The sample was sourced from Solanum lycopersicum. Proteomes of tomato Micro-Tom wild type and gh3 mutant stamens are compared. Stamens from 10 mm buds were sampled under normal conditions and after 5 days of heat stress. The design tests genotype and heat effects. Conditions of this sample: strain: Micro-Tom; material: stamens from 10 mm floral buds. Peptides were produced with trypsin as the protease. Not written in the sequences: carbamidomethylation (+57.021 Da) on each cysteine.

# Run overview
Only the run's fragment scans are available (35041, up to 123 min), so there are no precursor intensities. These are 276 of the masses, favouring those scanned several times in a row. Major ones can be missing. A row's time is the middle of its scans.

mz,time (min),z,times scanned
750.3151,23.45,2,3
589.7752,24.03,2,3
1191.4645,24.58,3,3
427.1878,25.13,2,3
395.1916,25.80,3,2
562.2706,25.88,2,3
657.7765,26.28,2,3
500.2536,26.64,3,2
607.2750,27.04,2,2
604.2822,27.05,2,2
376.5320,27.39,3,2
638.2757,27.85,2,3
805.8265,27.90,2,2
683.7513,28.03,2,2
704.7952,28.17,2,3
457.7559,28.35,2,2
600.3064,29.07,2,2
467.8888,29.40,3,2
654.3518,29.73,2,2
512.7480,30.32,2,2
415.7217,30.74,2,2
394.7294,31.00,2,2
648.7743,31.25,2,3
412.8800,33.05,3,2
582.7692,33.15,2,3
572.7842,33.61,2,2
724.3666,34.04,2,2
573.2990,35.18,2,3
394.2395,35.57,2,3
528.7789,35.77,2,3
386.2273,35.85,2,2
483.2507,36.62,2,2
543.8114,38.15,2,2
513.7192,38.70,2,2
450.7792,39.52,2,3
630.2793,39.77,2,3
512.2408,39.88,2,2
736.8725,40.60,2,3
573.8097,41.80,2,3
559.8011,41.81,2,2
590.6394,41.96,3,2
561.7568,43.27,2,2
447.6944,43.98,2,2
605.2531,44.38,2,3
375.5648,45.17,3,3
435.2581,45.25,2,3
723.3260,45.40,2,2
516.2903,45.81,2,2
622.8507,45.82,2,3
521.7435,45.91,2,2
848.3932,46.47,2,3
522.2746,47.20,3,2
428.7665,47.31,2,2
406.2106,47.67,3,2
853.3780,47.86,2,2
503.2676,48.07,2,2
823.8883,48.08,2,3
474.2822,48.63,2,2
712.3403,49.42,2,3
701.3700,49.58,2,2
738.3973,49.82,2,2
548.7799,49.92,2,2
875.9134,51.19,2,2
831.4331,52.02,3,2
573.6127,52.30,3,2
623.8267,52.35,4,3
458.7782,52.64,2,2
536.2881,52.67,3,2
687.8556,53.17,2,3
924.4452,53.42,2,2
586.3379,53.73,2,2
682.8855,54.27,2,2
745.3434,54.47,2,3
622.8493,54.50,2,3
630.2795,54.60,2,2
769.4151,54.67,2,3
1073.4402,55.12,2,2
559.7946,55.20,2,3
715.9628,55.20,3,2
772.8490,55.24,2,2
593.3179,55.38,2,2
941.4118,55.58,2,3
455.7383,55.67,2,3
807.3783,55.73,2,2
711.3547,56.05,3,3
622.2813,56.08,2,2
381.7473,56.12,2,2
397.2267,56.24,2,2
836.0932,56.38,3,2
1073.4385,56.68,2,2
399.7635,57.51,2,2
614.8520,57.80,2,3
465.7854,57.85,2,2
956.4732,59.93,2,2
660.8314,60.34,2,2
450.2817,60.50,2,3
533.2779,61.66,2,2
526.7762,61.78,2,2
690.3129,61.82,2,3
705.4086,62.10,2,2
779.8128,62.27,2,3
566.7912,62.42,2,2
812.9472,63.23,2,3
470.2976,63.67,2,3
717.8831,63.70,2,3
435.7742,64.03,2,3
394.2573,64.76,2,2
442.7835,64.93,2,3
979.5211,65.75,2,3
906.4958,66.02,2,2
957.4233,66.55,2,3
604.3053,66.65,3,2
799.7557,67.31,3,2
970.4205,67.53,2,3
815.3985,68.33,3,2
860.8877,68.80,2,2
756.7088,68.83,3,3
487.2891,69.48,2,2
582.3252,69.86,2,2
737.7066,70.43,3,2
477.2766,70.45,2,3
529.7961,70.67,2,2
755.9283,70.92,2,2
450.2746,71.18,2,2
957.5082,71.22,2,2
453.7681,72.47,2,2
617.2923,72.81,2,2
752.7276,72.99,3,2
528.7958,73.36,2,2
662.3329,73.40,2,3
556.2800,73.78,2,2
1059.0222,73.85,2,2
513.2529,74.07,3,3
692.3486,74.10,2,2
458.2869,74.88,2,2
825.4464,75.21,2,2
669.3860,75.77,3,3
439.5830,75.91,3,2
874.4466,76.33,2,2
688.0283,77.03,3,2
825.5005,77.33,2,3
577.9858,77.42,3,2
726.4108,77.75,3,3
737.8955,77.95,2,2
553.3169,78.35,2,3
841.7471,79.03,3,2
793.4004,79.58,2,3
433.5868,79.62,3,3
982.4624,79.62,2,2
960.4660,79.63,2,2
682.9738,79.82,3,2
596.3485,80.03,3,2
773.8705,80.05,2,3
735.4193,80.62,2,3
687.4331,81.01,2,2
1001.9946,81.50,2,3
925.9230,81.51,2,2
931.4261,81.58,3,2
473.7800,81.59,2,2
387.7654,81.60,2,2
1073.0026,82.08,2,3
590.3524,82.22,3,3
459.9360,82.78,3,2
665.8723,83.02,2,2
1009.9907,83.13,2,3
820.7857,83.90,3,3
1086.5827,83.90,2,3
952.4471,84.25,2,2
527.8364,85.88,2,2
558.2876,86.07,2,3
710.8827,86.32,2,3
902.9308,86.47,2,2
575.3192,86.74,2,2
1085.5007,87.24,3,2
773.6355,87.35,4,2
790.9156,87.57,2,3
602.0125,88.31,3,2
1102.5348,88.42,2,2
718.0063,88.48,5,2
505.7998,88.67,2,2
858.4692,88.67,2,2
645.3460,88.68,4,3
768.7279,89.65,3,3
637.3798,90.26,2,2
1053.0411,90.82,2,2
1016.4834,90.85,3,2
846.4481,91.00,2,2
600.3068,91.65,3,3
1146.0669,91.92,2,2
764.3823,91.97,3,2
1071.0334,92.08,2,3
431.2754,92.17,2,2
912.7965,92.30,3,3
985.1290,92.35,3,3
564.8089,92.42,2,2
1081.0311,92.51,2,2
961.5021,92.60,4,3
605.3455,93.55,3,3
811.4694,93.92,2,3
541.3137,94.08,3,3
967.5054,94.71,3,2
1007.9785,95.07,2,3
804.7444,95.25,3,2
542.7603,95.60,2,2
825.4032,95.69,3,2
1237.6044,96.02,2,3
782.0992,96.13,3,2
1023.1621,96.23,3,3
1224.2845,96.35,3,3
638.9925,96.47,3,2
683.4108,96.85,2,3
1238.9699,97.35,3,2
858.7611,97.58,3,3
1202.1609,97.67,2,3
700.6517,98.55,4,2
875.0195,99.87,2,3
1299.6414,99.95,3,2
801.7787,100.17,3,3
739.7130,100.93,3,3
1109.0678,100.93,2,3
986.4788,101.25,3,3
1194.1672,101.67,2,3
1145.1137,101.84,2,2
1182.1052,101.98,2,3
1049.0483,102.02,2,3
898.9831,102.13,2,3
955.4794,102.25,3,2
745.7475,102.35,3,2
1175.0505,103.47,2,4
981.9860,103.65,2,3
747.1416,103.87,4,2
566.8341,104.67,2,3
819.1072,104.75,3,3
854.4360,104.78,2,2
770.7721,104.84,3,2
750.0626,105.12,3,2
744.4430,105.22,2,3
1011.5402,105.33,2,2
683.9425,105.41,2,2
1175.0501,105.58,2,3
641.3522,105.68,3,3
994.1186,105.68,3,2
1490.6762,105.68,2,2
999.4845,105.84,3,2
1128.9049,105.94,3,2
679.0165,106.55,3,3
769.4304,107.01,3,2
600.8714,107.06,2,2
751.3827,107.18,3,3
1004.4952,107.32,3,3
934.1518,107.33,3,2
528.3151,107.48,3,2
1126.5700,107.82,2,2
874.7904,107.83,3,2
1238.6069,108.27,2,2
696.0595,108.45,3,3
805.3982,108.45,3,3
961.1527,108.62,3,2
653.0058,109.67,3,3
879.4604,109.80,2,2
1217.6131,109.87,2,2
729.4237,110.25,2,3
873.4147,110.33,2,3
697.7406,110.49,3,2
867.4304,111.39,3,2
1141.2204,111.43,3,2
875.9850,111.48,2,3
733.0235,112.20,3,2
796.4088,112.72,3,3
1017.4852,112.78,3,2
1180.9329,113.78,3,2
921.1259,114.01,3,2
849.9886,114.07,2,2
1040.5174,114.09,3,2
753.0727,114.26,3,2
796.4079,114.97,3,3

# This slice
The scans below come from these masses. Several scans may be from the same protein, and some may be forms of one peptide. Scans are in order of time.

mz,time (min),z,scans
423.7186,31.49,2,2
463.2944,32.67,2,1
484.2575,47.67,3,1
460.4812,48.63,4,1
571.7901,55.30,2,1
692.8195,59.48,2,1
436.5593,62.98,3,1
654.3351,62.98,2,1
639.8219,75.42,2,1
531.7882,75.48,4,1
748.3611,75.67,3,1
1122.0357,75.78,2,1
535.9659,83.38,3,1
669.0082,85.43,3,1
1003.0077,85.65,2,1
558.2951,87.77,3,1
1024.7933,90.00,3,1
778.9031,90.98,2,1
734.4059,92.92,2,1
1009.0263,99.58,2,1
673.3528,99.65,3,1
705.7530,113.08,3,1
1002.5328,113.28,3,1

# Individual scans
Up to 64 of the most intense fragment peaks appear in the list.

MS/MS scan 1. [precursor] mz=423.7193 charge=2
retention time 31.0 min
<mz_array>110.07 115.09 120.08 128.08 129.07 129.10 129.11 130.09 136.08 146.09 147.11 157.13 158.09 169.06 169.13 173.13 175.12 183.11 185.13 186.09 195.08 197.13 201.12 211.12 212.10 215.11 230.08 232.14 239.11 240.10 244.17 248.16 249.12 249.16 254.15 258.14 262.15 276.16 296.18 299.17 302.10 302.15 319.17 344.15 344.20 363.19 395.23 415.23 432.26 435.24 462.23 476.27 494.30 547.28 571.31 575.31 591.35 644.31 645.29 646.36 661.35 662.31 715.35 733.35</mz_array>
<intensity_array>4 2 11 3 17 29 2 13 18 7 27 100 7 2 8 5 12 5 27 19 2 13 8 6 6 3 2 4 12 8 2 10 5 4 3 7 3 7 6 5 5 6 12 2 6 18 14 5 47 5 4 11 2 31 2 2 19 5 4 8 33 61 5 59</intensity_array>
Interpretation: LADDLSGR (prob. 0.99)
Peak identities: 175.12 y1 | 232.14 y2 | 319.17 y3 | 432.26 y4 | 547.28 y5 | 662.31 y6 | 733.35 y7 | 185.13 b2 | 158.09 y1-NH3 | 215.11 y2-NH3 | 302.15 y3-NH3 | 415.23 y4-NH3 | 645.29 y6-NH3 | 157.13 a2 | 173.13 LS-CO internal | 183.11 LS-H2O internal | 201.12 LS internal | 258.14 LSG internal | 302.10 ADD internal | 344.15 DDL internal

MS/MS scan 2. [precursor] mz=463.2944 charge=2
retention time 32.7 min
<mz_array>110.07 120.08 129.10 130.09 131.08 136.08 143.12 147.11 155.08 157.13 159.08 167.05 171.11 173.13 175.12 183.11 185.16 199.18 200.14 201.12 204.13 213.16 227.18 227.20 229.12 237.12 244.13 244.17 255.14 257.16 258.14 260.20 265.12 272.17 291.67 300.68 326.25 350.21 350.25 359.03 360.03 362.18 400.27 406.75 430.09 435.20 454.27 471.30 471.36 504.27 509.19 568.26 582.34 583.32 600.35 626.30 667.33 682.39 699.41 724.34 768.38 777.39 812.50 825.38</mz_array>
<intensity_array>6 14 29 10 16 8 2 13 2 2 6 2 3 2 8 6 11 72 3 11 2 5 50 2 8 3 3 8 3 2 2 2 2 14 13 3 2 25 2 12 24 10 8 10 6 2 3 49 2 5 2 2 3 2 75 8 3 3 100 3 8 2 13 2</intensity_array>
Interpretation: LLVEAKPR (prob. 0.99)
Peak identities: 175.12 y1 | 272.17 y2 | 400.27 y3 | 471.30 y4 | 600.35 y5 | 300.68 y5^2 | 699.41 y6 | 350.21 y6^2 | 812.50 y7 | 406.75 y7^2 | 227.18 b2 | 326.25 b3 | 255.14 y2-NH3 | 582.34 y5-H2O | 583.32 y5-NH3 | 291.67 y5-H2O^2 | 682.39 y6-NH3 | 199.18 a2 | 185.16 LV-CO internal | 200.14 AK internal | 201.12 VE-CO internal | 213.16 LV internal | 229.12 VE internal

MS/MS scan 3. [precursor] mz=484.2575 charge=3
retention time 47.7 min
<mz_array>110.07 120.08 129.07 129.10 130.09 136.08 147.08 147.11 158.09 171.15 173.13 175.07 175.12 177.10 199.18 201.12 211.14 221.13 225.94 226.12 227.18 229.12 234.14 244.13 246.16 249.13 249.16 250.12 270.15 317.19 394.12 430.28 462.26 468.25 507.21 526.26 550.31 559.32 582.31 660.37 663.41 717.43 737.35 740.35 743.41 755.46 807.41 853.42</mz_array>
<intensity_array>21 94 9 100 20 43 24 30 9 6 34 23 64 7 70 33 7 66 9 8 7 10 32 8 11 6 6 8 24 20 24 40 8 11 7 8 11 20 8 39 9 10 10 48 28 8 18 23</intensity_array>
Interpretation: SSLLDKM[Oxidation]TELAAR (prob. 0.99)
Peak identities: 175.12 y1 | 246.16 y2 | 317.19 y3 | 430.28 y4 | 559.32 y5 | 660.37 y6 | 807.41 y7 | 468.25 y8^2 | 582.31 y10^2 | 175.07 b2 | 158.09 y1-NH3 | 743.41 y7-CH4SO | 550.31 y10-CH4SO^2 | 270.15 b3-H2O | 147.08 a2

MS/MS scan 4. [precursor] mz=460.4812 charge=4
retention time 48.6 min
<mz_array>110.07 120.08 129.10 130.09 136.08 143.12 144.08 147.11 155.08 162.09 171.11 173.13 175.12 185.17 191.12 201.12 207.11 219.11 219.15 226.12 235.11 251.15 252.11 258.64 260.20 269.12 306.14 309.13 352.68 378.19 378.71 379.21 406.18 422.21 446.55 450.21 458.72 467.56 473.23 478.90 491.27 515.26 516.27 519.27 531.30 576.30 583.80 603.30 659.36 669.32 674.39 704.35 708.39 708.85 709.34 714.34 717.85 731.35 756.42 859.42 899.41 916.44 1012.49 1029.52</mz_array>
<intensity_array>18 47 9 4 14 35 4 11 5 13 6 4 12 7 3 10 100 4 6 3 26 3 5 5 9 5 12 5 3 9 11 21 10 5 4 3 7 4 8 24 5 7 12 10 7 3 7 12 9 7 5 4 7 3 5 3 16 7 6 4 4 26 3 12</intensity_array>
Interpretation: SFAVPGNHLGQQSHGFR (prob. 0.99)
Peak identities: 175.12 y1 | 379.21 y3 | 516.27 y4 | 258.64 y4^2 | 603.30 y5 | 731.35 y6 | 859.42 y7 | 916.44 y8 | 458.72 y8^2 | 1029.52 y9 | 515.26 y9^2 | 583.80 y10^2 | 669.32 y12^2 | 446.55 y12^3 | 717.85 y13^2 | 478.90 y13^3 | 235.11 b2 | 306.14 b3 | 714.34 y6-NH3 | 899.41 y8-NH3 | 450.21 y8-NH3^2 | 1012.49 y9-NH3 | 708.85 y13-H2O^2 | 709.34 y13-NH3^2 | 207.11 a2 | 143.12 AV-CO internal | 155.08 PG internal | 171.11 AV internal | 191.12 FA-CO internal | 219.11 FA internal | 251.15 HL internal | 252.11 NH internal | 269.12 PGN internal | 309.13 GNH internal | 406.18 PGNH internal | 519.27 PGNHL internal | 110.07 imm H | 120.08 imm F

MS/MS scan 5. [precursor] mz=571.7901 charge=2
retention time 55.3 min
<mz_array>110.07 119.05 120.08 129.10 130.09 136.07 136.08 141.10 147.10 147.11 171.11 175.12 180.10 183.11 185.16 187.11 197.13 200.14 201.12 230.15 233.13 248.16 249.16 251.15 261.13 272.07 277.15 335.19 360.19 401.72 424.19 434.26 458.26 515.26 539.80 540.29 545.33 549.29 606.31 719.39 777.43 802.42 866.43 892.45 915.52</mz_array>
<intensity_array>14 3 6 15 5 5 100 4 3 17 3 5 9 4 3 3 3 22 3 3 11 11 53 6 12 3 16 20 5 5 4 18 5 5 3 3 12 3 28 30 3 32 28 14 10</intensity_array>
Interpretation: YLM[Oxidation]LGDVSTK (prob. 0.99)
Peak identities: 147.11 y1 | 248.16 y2 | 335.19 y3 | 434.26 y4 | 549.29 y5 | 606.31 y6 | 719.39 y7 | 866.43 y8 | 277.15 b2 | 424.19 b3 | 129.10 y1-H2O | 130.09 y1-NH3 | 230.15 y2-H2O | 360.19 b3-CH4SO | 249.16 a2 | 171.11 LG internal | 187.11 VS internal | 233.13 LM[Oxidation]-CO internal | 261.13 LM[Oxidation] internal | 136.08 imm Y

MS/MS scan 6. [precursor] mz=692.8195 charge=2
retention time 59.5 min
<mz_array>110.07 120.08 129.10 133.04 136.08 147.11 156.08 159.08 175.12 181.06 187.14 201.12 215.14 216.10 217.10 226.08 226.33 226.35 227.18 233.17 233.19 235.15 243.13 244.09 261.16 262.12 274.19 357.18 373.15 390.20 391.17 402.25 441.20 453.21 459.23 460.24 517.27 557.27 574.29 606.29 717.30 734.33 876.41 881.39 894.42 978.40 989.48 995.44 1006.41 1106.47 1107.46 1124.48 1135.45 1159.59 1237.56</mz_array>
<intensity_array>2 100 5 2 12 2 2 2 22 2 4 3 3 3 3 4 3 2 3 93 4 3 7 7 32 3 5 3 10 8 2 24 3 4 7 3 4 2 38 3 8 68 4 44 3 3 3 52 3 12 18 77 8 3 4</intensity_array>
Interpretation: FLENFCGDQVR (prob. 0.99)
Peak identities: 175.12 y1 | 274.19 y2 | 402.25 y3 | 517.27 y4 | 574.29 y5 | 734.33 y6 | 881.39 y7 | 441.20 y7^2 | 995.44 y8 | 1124.48 y9 | 1237.56 y10 | 261.16 b2 | 390.20 b3 | 557.27 y5-NH3 | 717.30 y6-NH3 | 1106.47 y9-H2O | 1107.46 y9-NH3 | 233.17 a2 | 215.14 LE-CO internal | 216.10 EN-CO internal | 226.08 EN-H2O internal | 243.13 LE internal | 244.09 EN internal | 262.12 NF internal | 357.18 LEN internal | 120.08 imm F | 133.04 imm C(cam)

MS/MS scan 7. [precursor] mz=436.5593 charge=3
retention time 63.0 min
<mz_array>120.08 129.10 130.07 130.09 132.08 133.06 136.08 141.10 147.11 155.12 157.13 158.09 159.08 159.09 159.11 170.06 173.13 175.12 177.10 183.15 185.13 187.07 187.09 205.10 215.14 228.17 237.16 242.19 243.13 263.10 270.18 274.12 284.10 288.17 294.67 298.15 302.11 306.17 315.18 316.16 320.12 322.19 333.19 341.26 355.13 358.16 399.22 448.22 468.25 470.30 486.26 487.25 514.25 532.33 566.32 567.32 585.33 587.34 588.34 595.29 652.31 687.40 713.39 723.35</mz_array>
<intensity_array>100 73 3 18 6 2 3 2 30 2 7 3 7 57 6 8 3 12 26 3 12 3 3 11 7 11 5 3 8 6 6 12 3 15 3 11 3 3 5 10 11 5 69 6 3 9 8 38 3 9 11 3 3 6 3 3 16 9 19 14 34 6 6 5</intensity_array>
Interpretation: VKLEDAGFDWK (prob. 0.99)
Peak identities: 147.11 y1 | 333.19 y2 | 448.22 y3 | 595.29 y4 | 652.31 y5 | 723.35 y6 | 228.17 b2 | 341.26 b3 | 470.30 b4 | 585.33 b5 | 713.39 b7 | 129.10 y1-H2O | 130.09 y1-NH3 | 315.18 y2-H2O | 316.16 y2-NH3 | 567.32 b5-H2O | 159.08 DA-CO internal | 177.10 GF-CO internal | 187.07 DA internal | 205.10 GF internal | 215.14 LE-CO internal | 242.19 KL internal | 243.13 LE internal | 263.10 FD internal | 274.12 DW-CO internal | 302.11 DW internal | 320.12 GFD internal | 358.16 LED internal | 120.08 imm F | 159.09 imm W

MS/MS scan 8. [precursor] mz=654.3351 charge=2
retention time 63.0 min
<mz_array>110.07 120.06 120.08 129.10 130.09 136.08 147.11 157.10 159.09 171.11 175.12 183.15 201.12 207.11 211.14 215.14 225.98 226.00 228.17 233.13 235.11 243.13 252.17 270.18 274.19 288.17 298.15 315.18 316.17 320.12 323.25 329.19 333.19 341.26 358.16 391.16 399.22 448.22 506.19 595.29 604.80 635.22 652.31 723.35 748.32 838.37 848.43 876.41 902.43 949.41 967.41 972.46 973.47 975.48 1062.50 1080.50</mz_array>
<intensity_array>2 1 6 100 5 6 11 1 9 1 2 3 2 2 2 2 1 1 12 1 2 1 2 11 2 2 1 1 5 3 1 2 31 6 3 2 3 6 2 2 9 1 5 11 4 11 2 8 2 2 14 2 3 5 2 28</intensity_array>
Same neutral mass as scan 7, in a different charge state and at about the same time. Shared peaks include scan 7's b2, b3, y1, y2, y3, y4, y5 and y6.
Interpretation: VKLEDAGFDWK (prob. 0.99)
Peak identities: 147.11 y1 | 333.19 y2 | 448.22 y3 | 595.29 y4 | 652.31 y5 | 723.35 y6 | 838.37 y7 | 967.41 y8 | 1080.50 y9 | 604.80 y10^2 | 228.17 b2 | 341.26 b3 | 975.48 b9 | 129.10 y1-H2O | 130.09 y1-NH3 | 315.18 y2-H2O | 316.17 y2-NH3 | 949.41 y8-H2O | 211.14 b2-NH3 | 323.25 b3-H2O | 215.14 LE-CO internal | 243.13 LE internal | 320.12 GFD internal | 358.16 LED internal | 391.16 DAGF internal | 120.08 imm F | 159.09 imm W

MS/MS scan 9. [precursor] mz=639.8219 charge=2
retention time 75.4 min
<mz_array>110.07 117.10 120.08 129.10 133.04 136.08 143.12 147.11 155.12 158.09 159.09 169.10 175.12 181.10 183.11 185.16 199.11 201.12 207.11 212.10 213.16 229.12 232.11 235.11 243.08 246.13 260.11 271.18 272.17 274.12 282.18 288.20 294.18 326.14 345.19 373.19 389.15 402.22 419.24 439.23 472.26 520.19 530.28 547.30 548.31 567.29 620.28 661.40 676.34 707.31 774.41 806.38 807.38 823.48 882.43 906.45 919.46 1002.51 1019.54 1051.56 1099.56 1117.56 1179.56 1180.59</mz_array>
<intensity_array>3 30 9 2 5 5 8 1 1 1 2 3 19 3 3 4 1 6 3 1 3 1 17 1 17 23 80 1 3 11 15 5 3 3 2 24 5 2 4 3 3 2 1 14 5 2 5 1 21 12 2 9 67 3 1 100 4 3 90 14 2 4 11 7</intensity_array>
Interpretation: VCIVMEQMLR (prob. 0.99)
Peak identities: 175.12 y1 | 288.20 y2 | 419.24 y3 | 547.30 y4 | 676.34 y5 | 807.38 y6 | 906.45 y7 | 1019.54 y8 | 1179.56 y9 | 260.11 b2 | 373.19 b3 | 472.26 b4 | 158.09 y1-NH3 | 271.18 y2-NH3 | 402.22 y3-NH3 | 530.28 y4-NH3 | 1002.51 y8-NH3 | 232.11 a2 | 345.19 a3 | 185.16 IV-CO internal | 213.16 IV internal | 246.13 CI-CO internal | 274.12 CI internal | 389.15 MEQ internal | 520.19 MEQM internal | 133.04 imm C(cam)

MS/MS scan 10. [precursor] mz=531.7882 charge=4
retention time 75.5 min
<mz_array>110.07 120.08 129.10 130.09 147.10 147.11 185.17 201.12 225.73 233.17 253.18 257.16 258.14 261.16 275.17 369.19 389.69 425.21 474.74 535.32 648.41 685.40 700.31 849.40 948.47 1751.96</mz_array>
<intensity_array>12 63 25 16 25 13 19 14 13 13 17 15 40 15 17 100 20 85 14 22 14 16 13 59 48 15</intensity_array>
Interpretation: M[Oxidation]HAHLTAAVVSNDILFLQK (prob. 0.90)
Peak identities: 147.11 y1 | 275.17 y2 | 535.32 y4 | 648.41 y5 | 389.69 b7^2 | 849.40 b8 | 425.21 b8^2 | 948.47 b9 | 474.74 b9^2 | 129.10 y1-H2O | 130.09 y1-NH3 | 257.16 y2-H2O | 258.14 y2-NH3 | 1751.96 y16-NH3 | 110.07 imm H | 120.08 imm F

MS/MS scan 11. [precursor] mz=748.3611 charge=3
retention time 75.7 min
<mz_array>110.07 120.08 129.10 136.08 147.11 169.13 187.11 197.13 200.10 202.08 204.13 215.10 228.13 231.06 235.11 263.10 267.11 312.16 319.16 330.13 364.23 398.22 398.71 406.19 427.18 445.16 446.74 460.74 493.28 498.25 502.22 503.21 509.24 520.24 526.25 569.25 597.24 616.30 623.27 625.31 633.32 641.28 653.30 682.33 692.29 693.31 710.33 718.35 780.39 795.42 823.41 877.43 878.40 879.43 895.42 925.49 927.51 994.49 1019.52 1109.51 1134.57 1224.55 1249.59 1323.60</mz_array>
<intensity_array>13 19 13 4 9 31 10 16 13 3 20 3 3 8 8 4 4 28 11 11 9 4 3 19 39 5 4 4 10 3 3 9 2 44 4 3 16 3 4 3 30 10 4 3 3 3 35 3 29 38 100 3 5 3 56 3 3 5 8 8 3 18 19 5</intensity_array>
Interpretation: LLHECGLPVDDVDFINSDGK (prob. 0.99)
Peak identities: 147.11 y1 | 204.13 y2 | 319.16 y3 | 406.19 y4 | 520.24 y5 | 633.32 y6 | 780.39 y7 | 895.42 y8 | 994.49 y9 | 1109.51 y10 | 1224.55 y11 | 1323.60 y12 | 364.23 b3 | 493.28 b4 | 653.30 b5 | 710.33 b6 | 823.41 b7 | 460.74 b8^2 | 1019.52 b9 | 1134.57 b10 | 1249.59 b11 | 129.10 y1-H2O | 187.11 y2-NH3 | 502.22 y5-H2O | 503.21 y5-NH3 | 616.30 y6-NH3 | 625.31 a5 | 682.33 a6 | 795.42 a7 | 169.13 PV-CO internal | 197.13 PV internal | 202.08 NS internal | 215.10 VD internal | 228.13 IN internal | 231.06 DD internal | 235.11 DF-CO internal | 263.10 DF internal | 267.11 HE internal | 312.16 PVD internal | 330.13 VDD internal | 427.18 PVDD internal | 445.16 DDVD internal | 526.25 PVDDV internal | 641.28 PVDDVD internal | 110.07 imm H | 120.08 imm F

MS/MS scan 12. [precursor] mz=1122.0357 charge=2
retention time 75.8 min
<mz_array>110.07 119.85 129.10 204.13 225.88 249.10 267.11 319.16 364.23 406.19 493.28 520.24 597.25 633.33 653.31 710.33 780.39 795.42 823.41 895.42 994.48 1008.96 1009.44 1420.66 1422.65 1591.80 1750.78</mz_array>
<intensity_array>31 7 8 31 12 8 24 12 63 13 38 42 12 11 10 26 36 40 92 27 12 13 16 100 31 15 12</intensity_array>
Same neutral mass as scan 11, at another charge and at about the same time. Recurring here: scan 11's y2, y3, y4, y5, y6, y7, y8 and y9.
Interpretation: LLHECGLPVDDVDFINSDGK (prob. 0.99)
Peak identities: 204.13 y2 | 319.16 y3 | 406.19 y4 | 520.24 y5 | 633.33 y6 | 780.39 y7 | 895.42 y8 | 994.48 y9 | 1420.66 y13 | 1750.78 y16 | 1008.96 y18^2 | 364.23 b3 | 493.28 b4 | 653.31 b5 | 710.33 b6 | 823.41 b7 | 129.10 y1-H2O | 795.42 a7 | 249.10 HE-H2O internal | 267.11 HE internal | 110.07 imm H

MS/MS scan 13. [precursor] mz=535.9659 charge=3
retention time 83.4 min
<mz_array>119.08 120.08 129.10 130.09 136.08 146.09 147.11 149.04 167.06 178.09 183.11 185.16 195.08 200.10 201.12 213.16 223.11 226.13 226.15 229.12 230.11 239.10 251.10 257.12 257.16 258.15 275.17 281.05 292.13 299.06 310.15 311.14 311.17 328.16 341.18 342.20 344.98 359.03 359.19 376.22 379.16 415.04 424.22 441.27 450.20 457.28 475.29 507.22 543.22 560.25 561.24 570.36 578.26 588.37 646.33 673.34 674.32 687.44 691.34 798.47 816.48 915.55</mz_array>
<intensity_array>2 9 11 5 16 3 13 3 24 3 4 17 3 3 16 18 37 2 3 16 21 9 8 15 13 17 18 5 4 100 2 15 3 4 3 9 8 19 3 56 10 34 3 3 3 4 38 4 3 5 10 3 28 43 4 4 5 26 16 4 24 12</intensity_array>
Interpretation: SYQQALVEVLVTQK (prob. 0.99)
Peak identities: 147.11 y1 | 275.17 y2 | 376.22 y3 | 475.29 y4 | 588.37 y5 | 687.44 y6 | 816.48 y7 | 915.55 y8 | 251.10 b2 | 379.16 b3 | 507.22 b4 | 578.26 b5 | 691.34 b6 | 129.10 y1-H2O | 130.09 y1-NH3 | 257.16 y2-H2O | 258.15 y2-NH3 | 359.19 y3-NH3 | 457.28 y4-H2O | 570.36 y5-H2O | 798.47 y7-H2O | 560.25 b5-H2O | 673.34 b6-H2O | 223.11 a2 | 183.11 VT-H2O internal | 185.16 LV-CO internal | 200.10 QA internal | 201.12 VT internal | 213.16 LV internal | 229.12 VE internal | 230.11 TQ internal | 257.12 QQ internal | 292.13 YQ internal | 328.16 QQA internal | 342.20 LVE internal | 136.08 imm Y

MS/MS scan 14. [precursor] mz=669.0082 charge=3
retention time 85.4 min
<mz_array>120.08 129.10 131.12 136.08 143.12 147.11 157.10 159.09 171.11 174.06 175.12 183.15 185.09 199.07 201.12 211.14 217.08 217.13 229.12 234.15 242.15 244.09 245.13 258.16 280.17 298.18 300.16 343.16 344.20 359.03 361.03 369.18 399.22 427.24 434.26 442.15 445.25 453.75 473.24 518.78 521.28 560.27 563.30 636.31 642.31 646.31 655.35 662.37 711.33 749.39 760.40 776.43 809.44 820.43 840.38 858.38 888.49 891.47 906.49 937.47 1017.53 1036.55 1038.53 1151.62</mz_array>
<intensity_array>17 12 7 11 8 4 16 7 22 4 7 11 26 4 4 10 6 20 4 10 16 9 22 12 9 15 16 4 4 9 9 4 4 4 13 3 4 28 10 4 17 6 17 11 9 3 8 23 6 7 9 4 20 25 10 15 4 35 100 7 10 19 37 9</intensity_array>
Interpretation: VAEVNESELQPFVESLSK (prob. 0.99)
Peak identities: 147.11 y1 | 234.15 y2 | 434.26 y4 | 563.30 y5 | 662.37 y6 | 809.44 y7 | 906.49 y8 | 453.75 y8^2 | 171.11 b2 | 300.16 b3 | 399.22 b4 | 642.31 b6 | 858.38 b8 | 129.10 y1-H2O | 1017.53 y9-NH3 | 711.33 b7-H2O | 840.38 b8-H2O | 143.12 a2 | 199.07 ES-H2O internal | 201.12 SL internal | 217.08 ES internal | 217.13 PF-CO internal | 229.12 EV internal | 242.15 LQ internal | 244.09 NE internal | 245.13 PF internal | 343.16 EVN internal | 344.20 PFV internal | 473.24 PFVE internal | 560.27 PFVES internal | 120.08 imm F

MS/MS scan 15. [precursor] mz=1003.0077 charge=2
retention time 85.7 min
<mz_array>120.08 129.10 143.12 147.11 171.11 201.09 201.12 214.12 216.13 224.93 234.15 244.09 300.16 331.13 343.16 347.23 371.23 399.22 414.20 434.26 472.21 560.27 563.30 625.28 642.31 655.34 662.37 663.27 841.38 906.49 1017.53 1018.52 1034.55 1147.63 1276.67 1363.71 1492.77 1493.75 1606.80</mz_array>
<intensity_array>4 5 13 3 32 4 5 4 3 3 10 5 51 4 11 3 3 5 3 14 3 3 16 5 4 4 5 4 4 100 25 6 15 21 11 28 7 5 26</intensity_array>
Same neutral mass as scan 14, at another charge and at about the same time. Recurring here: that scan's b4, b6, y1, y2, y4, y5, y6 and y8.
Interpretation: VAEVNESELQPFVESLSK (prob. 0.99)
Peak identities: 147.11 y1 | 234.15 y2 | 347.23 y3 | 434.26 y4 | 563.30 y5 | 662.37 y6 | 906.49 y8 | 1034.55 y9 | 1147.63 y10 | 1276.67 y11 | 1363.71 y12 | 1492.77 y13 | 1606.80 y14 | 171.11 b2 | 300.16 b3 | 399.22 b4 | 642.31 b6 | 129.10 y1-H2O | 216.13 y2-H2O | 1017.53 y9-NH3 | 625.28 b6-NH3 | 143.12 a2 | 371.23 a4 | 201.09 AE internal | 201.12 SL internal | 214.12 VN internal | 244.09 NE internal | 343.16 EVN internal | 414.20 AEVN internal | 560.27 PFVES internal | 120.08 imm F

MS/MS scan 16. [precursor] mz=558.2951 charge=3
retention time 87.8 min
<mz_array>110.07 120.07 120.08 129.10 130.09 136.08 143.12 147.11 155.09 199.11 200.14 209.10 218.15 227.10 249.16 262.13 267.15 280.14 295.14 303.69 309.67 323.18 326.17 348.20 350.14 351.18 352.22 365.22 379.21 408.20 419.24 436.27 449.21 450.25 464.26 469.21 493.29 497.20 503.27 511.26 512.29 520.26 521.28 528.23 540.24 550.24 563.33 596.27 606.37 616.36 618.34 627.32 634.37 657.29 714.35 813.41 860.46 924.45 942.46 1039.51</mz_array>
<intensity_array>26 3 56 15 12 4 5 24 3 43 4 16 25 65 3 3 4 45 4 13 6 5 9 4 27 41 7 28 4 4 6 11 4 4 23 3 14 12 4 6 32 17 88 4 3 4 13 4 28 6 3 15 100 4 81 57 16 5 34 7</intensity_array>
Interpretation: AAHALGLPEVSDFFAK (prob. 0.99)
Peak identities: 147.11 y1 | 218.15 y2 | 365.22 y3 | 512.29 y4 | 627.32 y5 | 714.35 y6 | 813.41 y7 | 942.46 y8 | 1039.51 y9 | 520.26 y9^2 | 280.14 b3 | 351.18 b4 | 464.26 b5 | 521.28 b6 | 634.37 b7 | 860.46 b9 | 129.10 y1-H2O | 130.09 y1-NH3 | 200.14 y2-H2O | 924.45 y8-H2O | 511.26 y9-H2O^2 | 262.13 b3-H2O | 503.27 b6-H2O | 616.36 b7-H2O | 323.18 a4 | 436.27 a5 | 493.29 a6 | 606.37 a7 | 199.11 PE-CO internal | 209.10 AH internal | 227.10 PE internal | 267.15 FF-CO internal | 295.14 FF internal | 326.17 PEV internal | 350.14 SDF internal | 379.21 HALG internal | 449.21 VSDF internal | 497.20 SDFF internal | 528.23 PEVSD internal | 110.07 imm H | 120.08 imm F

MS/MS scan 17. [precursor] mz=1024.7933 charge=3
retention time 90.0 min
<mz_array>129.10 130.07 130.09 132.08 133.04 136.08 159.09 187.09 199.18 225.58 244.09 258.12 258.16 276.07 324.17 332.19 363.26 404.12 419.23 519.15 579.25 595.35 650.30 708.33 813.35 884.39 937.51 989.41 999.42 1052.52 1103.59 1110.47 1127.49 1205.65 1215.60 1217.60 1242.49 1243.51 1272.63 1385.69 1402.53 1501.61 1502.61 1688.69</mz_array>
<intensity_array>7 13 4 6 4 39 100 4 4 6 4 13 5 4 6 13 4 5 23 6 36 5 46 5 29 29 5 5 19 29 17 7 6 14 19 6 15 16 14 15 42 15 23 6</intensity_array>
Interpretation: ILGPDVNEVDYVAWVCDQDAYACSGQK (prob. 0.99)
Peak identities: 332.19 y3 | 419.23 y4 | 579.25 y5 | 650.30 y6 | 813.35 y7 | 884.39 y8 | 999.42 y9 | 1127.49 y10 | 1242.49 y11 | 1402.53 y12 | 1501.61 y13 | 595.35 b6 | 937.51 b9 | 1052.52 b10 | 1215.60 b11 | 1385.69 b13 | 129.10 y1-H2O | 130.09 y1-NH3 | 1110.47 y10-NH3 | 199.18 a2 | 244.09 NE internal | 258.12 AW internal | 276.07 CD internal | 404.12 CDQ internal | 519.15 CDQD internal | 133.04 imm C(cam) | 136.08 imm Y | 159.09 imm W | 1502.61 y13 iso1

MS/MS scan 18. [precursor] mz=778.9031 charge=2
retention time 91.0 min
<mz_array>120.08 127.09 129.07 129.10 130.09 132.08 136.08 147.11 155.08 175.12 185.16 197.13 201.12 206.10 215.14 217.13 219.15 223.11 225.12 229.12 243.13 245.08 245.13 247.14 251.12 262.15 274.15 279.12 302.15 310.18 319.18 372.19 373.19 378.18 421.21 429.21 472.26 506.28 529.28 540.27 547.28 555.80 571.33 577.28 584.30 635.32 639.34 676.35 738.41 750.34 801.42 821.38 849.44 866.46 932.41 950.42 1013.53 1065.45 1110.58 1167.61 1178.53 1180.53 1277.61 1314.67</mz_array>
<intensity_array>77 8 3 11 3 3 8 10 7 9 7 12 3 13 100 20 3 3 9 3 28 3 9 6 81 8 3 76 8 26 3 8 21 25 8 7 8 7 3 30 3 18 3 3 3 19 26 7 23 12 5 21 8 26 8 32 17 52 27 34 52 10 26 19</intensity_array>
Interpretation: EIFGPFQVVTEYK (prob. 0.99)
Peak identities: 147.11 y1 | 310.18 y2 | 540.27 y4 | 639.34 y5 | 738.41 y6 | 866.46 y7 | 1013.53 y8 | 1110.58 y9 | 555.80 y9^2 | 1167.61 y10 | 584.30 y10^2 | 1314.67 y11 | 243.13 b2 | 129.10 y1-H2O | 130.09 y1-NH3 | 849.44 y7-NH3 | 547.28 y9-NH3^2 | 225.12 b2-H2O | 372.19 b3-H2O | 429.21 b4-H2O | 215.14 a2 | 127.09 GP-CO internal | 155.08 GP internal | 201.12 VT internal | 217.13 PF-CO internal | 245.13 PF internal | 302.15 FGP internal | 373.19 PFQ internal | 472.26 PFQV internal | 571.33 PFQVV internal | 120.08 imm F | 136.08 imm Y
Probably co-isolated: MFVLDEADEMLSR (2+, m/z 778.36): 175.12 y1 | 262.15 y2 | 279.12 b2 | 378.18 b3 | 506.28 y4 | 635.32 y5 | 750.34 y6 | 821.38 y7 | 950.42 y8 | 1065.45 y9 | 1178.53 y10 | 1277.61 y11

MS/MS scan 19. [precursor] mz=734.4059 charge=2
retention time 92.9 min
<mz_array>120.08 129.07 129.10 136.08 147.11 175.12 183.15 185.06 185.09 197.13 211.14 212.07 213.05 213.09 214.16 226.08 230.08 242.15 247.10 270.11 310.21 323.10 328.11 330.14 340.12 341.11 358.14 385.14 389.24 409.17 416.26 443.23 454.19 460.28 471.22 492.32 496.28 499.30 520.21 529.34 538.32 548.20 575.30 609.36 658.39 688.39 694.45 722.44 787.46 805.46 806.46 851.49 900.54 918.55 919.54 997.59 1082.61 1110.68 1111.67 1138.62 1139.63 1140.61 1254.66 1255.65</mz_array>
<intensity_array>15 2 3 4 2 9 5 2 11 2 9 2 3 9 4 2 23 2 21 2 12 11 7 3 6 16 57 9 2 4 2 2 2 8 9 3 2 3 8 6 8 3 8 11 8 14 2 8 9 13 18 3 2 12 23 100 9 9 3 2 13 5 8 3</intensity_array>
Interpretation: DNQLPLVLDALEK (prob. 0.99)
Peak identities: 147.11 y1 | 389.24 y3 | 460.28 y4 | 575.30 y5 | 688.39 y6 | 787.46 y7 | 900.54 y8 | 997.59 y9 | 499.30 y9^2 | 1110.68 y10 | 230.08 b2 | 358.14 b3 | 471.22 b4 | 129.10 y1-H2O | 212.07 b2-H2O | 213.05 b2-NH3 | 340.12 b3-H2O | 341.11 b3-NH3 | 454.19 b4-NH3 | 330.14 a3 | 183.15 LP-CO internal | 211.14 LP internal | 214.16 QL-CO internal | 242.15 QL internal | 310.21 PLV internal | 538.32 PLVLD internal | 609.36 PLVLDA internal
Probably co-isolated: DPDGYLFEIIQR (2+, m/z 733.37): 175.12 y1 | 213.09 b2 | 328.11 b3 | 385.14 b4 | 416.26 y3 | 529.34 y4 | 548.20 b5 | 658.39 y5 | 805.46 y6 | 918.55 y7 | 1138.62 y9

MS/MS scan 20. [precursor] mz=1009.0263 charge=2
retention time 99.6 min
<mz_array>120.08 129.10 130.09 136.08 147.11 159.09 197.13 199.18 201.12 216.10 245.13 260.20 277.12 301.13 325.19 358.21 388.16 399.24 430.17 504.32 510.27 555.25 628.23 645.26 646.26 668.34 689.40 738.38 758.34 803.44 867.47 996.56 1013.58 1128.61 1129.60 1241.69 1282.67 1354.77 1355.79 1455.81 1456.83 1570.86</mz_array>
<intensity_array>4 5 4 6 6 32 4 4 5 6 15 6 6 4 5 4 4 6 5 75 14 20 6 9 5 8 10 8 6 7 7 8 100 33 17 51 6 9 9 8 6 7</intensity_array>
Interpretation: SSSWNTILDPLNGQPFIK (prob. 0.99)
Peak identities: 147.11 y1 | 260.20 y2 | 504.32 y4 | 689.40 y6 | 803.44 y7 | 1013.58 y9 | 1128.61 y10 | 1241.69 y11 | 1354.77 y12 | 1455.81 y13 | 129.10 y1-H2O | 130.09 y1-NH3 | 996.56 y9-NH3 | 430.17 b4-H2O | 645.26 b6-H2O | 646.26 b6-NH3 | 758.34 b7-H2O | 216.10 NT internal | 245.13 PF internal | 301.13 WN internal | 325.19 PLN internal | 358.21 PFI internal | 510.27 PLNGQ internal | 120.08 imm F | 159.09 imm W

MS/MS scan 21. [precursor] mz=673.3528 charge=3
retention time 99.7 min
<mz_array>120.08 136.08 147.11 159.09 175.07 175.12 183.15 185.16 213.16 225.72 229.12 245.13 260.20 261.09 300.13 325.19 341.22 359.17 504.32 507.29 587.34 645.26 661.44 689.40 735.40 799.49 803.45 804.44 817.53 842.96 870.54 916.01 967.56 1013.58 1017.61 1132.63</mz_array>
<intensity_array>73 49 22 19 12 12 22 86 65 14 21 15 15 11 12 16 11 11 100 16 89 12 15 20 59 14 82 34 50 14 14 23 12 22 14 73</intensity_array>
Interpretation: SSSWNTILDPLNGQPFIK selected as M+1 (prob. 0.90)
Peak identities: 147.11 y1 | 260.20 y2 | 504.32 y4 | 689.40 y6 | 803.45 y7 | 1013.58 y9 | 507.29 y9^2 | 175.07 b2 | 645.26 b6-H2O | 300.13 NGQ internal | 325.19 PLN internal | 120.08 imm F | 159.09 imm W

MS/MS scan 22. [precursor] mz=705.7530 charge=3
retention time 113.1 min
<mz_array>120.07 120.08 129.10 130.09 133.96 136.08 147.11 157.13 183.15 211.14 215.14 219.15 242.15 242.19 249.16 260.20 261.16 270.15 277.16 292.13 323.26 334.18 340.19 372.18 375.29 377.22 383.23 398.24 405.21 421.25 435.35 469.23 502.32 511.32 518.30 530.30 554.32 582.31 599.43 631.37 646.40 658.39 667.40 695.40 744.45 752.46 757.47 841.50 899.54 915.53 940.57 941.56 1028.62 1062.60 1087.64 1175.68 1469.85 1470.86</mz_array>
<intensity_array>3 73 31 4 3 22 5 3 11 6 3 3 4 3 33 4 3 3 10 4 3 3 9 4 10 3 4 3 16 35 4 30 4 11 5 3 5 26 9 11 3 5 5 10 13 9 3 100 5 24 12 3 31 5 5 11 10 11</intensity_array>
Interpretation: IYGAIKPTAIFVPLEEILK (prob. 0.99)
Peak identities: 147.11 y1 | 260.20 y2 | 502.32 y4 | 631.37 y5 | 744.45 y6 | 841.50 y7 | 421.25 y7^2 | 940.57 y8 | 1087.64 y9 | 1469.85 y13 | 277.16 b2 | 334.18 b3 | 405.21 b4 | 518.30 b5 | 646.40 b6 | 915.53 b9 | 1028.62 b10 | 1175.68 b11 | 129.10 y1-H2O | 130.09 y1-NH3 | 242.19 y2-H2O | 249.16 a2 | 377.22 a4 | 183.15 PL-CO internal | 211.14 PL internal | 242.15 GAI internal | 261.16 IF internal | 270.15 PTA internal | 292.13 YGA internal | 340.19 PLE internal | 372.18 LEE internal | 383.23 PTAI internal | 398.24 KPTA internal | 469.23 PLEE internal | 530.30 PTAIF internal | 582.31 PLEEI internal | 695.40 PLEEIL internal | 120.08 imm F | 136.08 imm Y | 1470.86 y13 iso1

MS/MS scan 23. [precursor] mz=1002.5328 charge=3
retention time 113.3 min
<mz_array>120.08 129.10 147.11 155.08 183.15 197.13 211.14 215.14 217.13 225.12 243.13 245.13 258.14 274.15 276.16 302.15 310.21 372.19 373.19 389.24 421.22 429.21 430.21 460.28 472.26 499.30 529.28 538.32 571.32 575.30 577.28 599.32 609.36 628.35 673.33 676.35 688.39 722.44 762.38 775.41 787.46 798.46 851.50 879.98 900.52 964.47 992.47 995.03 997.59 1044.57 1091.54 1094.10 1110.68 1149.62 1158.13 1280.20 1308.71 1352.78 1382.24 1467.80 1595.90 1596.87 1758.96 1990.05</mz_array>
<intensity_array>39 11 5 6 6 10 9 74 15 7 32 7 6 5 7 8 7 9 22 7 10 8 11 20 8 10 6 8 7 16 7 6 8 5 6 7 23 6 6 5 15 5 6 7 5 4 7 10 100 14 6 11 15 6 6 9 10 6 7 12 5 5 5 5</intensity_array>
Relative to scan 18, the neutral mass is about 1448.78 Da heavier. Recurring here: scan 18's b2 and y1. Moved by the same mass, divided by the ion's charge: that scan's y2 to 1758.96 (y15 here), y9^2 to 1280.20 (y22^2 here), y10^2 to 1308.71 (y23^2 here).
Interpretation: EIFGPFQVVTEYKDNQLPLVLDALEK (prob. 0.99)
Peak identities: 147.11 y1 | 276.16 y2 | 389.24 y3 | 460.28 y4 | 575.30 y5 | 688.39 y6 | 787.46 y7 | 997.59 y9 | 499.30 y9^2 | 1110.68 y10 | 1352.78 y12 | 1467.80 y13 | 1595.90 y14 | 798.46 y14^2 | 1758.96 y15 | 879.98 y15^2 | 995.03 y17^2 | 1044.57 y18^2 | 1094.10 y19^2 | 1158.13 y20^2 | 1280.20 y22^2 | 1308.71 y23^2 | 1382.24 y24^2 | 243.13 b2 | 129.10 y1-H2O | 258.14 y2-H2O | 1149.62 y20-NH3^2 | 225.12 b2-H2O | 372.19 b3-H2O | 429.21 b4-H2O | 673.33 b6-H2O | 215.14 a2 | 155.08 GP internal | 183.15 LP-CO internal | 211.14 LP internal | 217.13 PF-CO internal | 245.13 PF internal | 302.15 FGP internal | 310.21 PLV internal | 373.19 PFQ internal | 430.21 GPFQ internal | 472.26 PFQV internal | 538.32 PLVLD internal | 571.32 PFQVV internal | 609.36 PLVLDA internal | 120.08 imm F

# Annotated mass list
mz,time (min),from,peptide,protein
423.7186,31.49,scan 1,LADDLSGR,ADH12A1
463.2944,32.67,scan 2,LLVEAKPR,ADH12A1
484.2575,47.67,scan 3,SSLLDKM[Oxidation]TELAAR,ADH12A1
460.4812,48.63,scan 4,SFAVPGNHLGQQSHGFR,ADH12A1
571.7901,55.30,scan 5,YLM[Oxidation]LGDVSTK,ADH12A1
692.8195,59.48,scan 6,FLENFCGDQVR,ADH12A1
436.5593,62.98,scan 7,VKLEDAGFDWK,ADH12A1
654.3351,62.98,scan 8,VKLEDAGFDWK,ADH12A1
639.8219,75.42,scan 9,VCIVMEQMLR,ADH12A1
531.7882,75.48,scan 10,M[Oxidation]HAHLTAAVVSNDILFLQK,ADH12A1
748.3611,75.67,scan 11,LLHECGLPVDDVDFINSDGK,ADH12A1
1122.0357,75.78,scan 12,LLHECGLPVDDVDFINSDGK,ADH12A1
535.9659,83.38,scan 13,SYQQALVEVLVTQK,ADH12A1
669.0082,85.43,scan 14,VAEVNESELQPFVESLSK,ADH12A1
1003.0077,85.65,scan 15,VAEVNESELQPFVESLSK,ADH12A1
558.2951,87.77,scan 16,AAHALGLPEVSDFFAK,ADH12A1
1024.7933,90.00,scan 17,ILGPDVNEVDYVAWVCDQDAYACSGQK,ADH12A1
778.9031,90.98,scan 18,EIFGPFQVVTEYK,ADH12A1
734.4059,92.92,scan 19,DNQLPLVLDALEK,ADH12A1
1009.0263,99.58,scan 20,SSSWNTILDPLNGQPFIK,ADH12A1
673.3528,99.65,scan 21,SSSWNTILDPLNGQPFIK selected as M+1,ADH12A1
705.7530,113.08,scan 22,IYGAIKPTAIFVPLEEILK,ADH12A1
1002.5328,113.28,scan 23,EIFGPFQVVTEYKDNQLPLVLDALEK,ADH12A1

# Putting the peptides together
- Scans 1, 2, 3, 4, 5, 6, 7, 8, 9, 10, 11, 12, 13, 14, 15, 16, 17, 18, 19, 20, 21, 22 and 23: 19 peptides of Aldehyde dehydrogenase domain-containing protein (ADH12A1, A0A3Q7H0W4). These scans cover residues 64-99, 115-140, 149-173, 178-194, 235-264, 269-276, 290-335, 351-363, 412-430 and 440-484 of its 555 residues.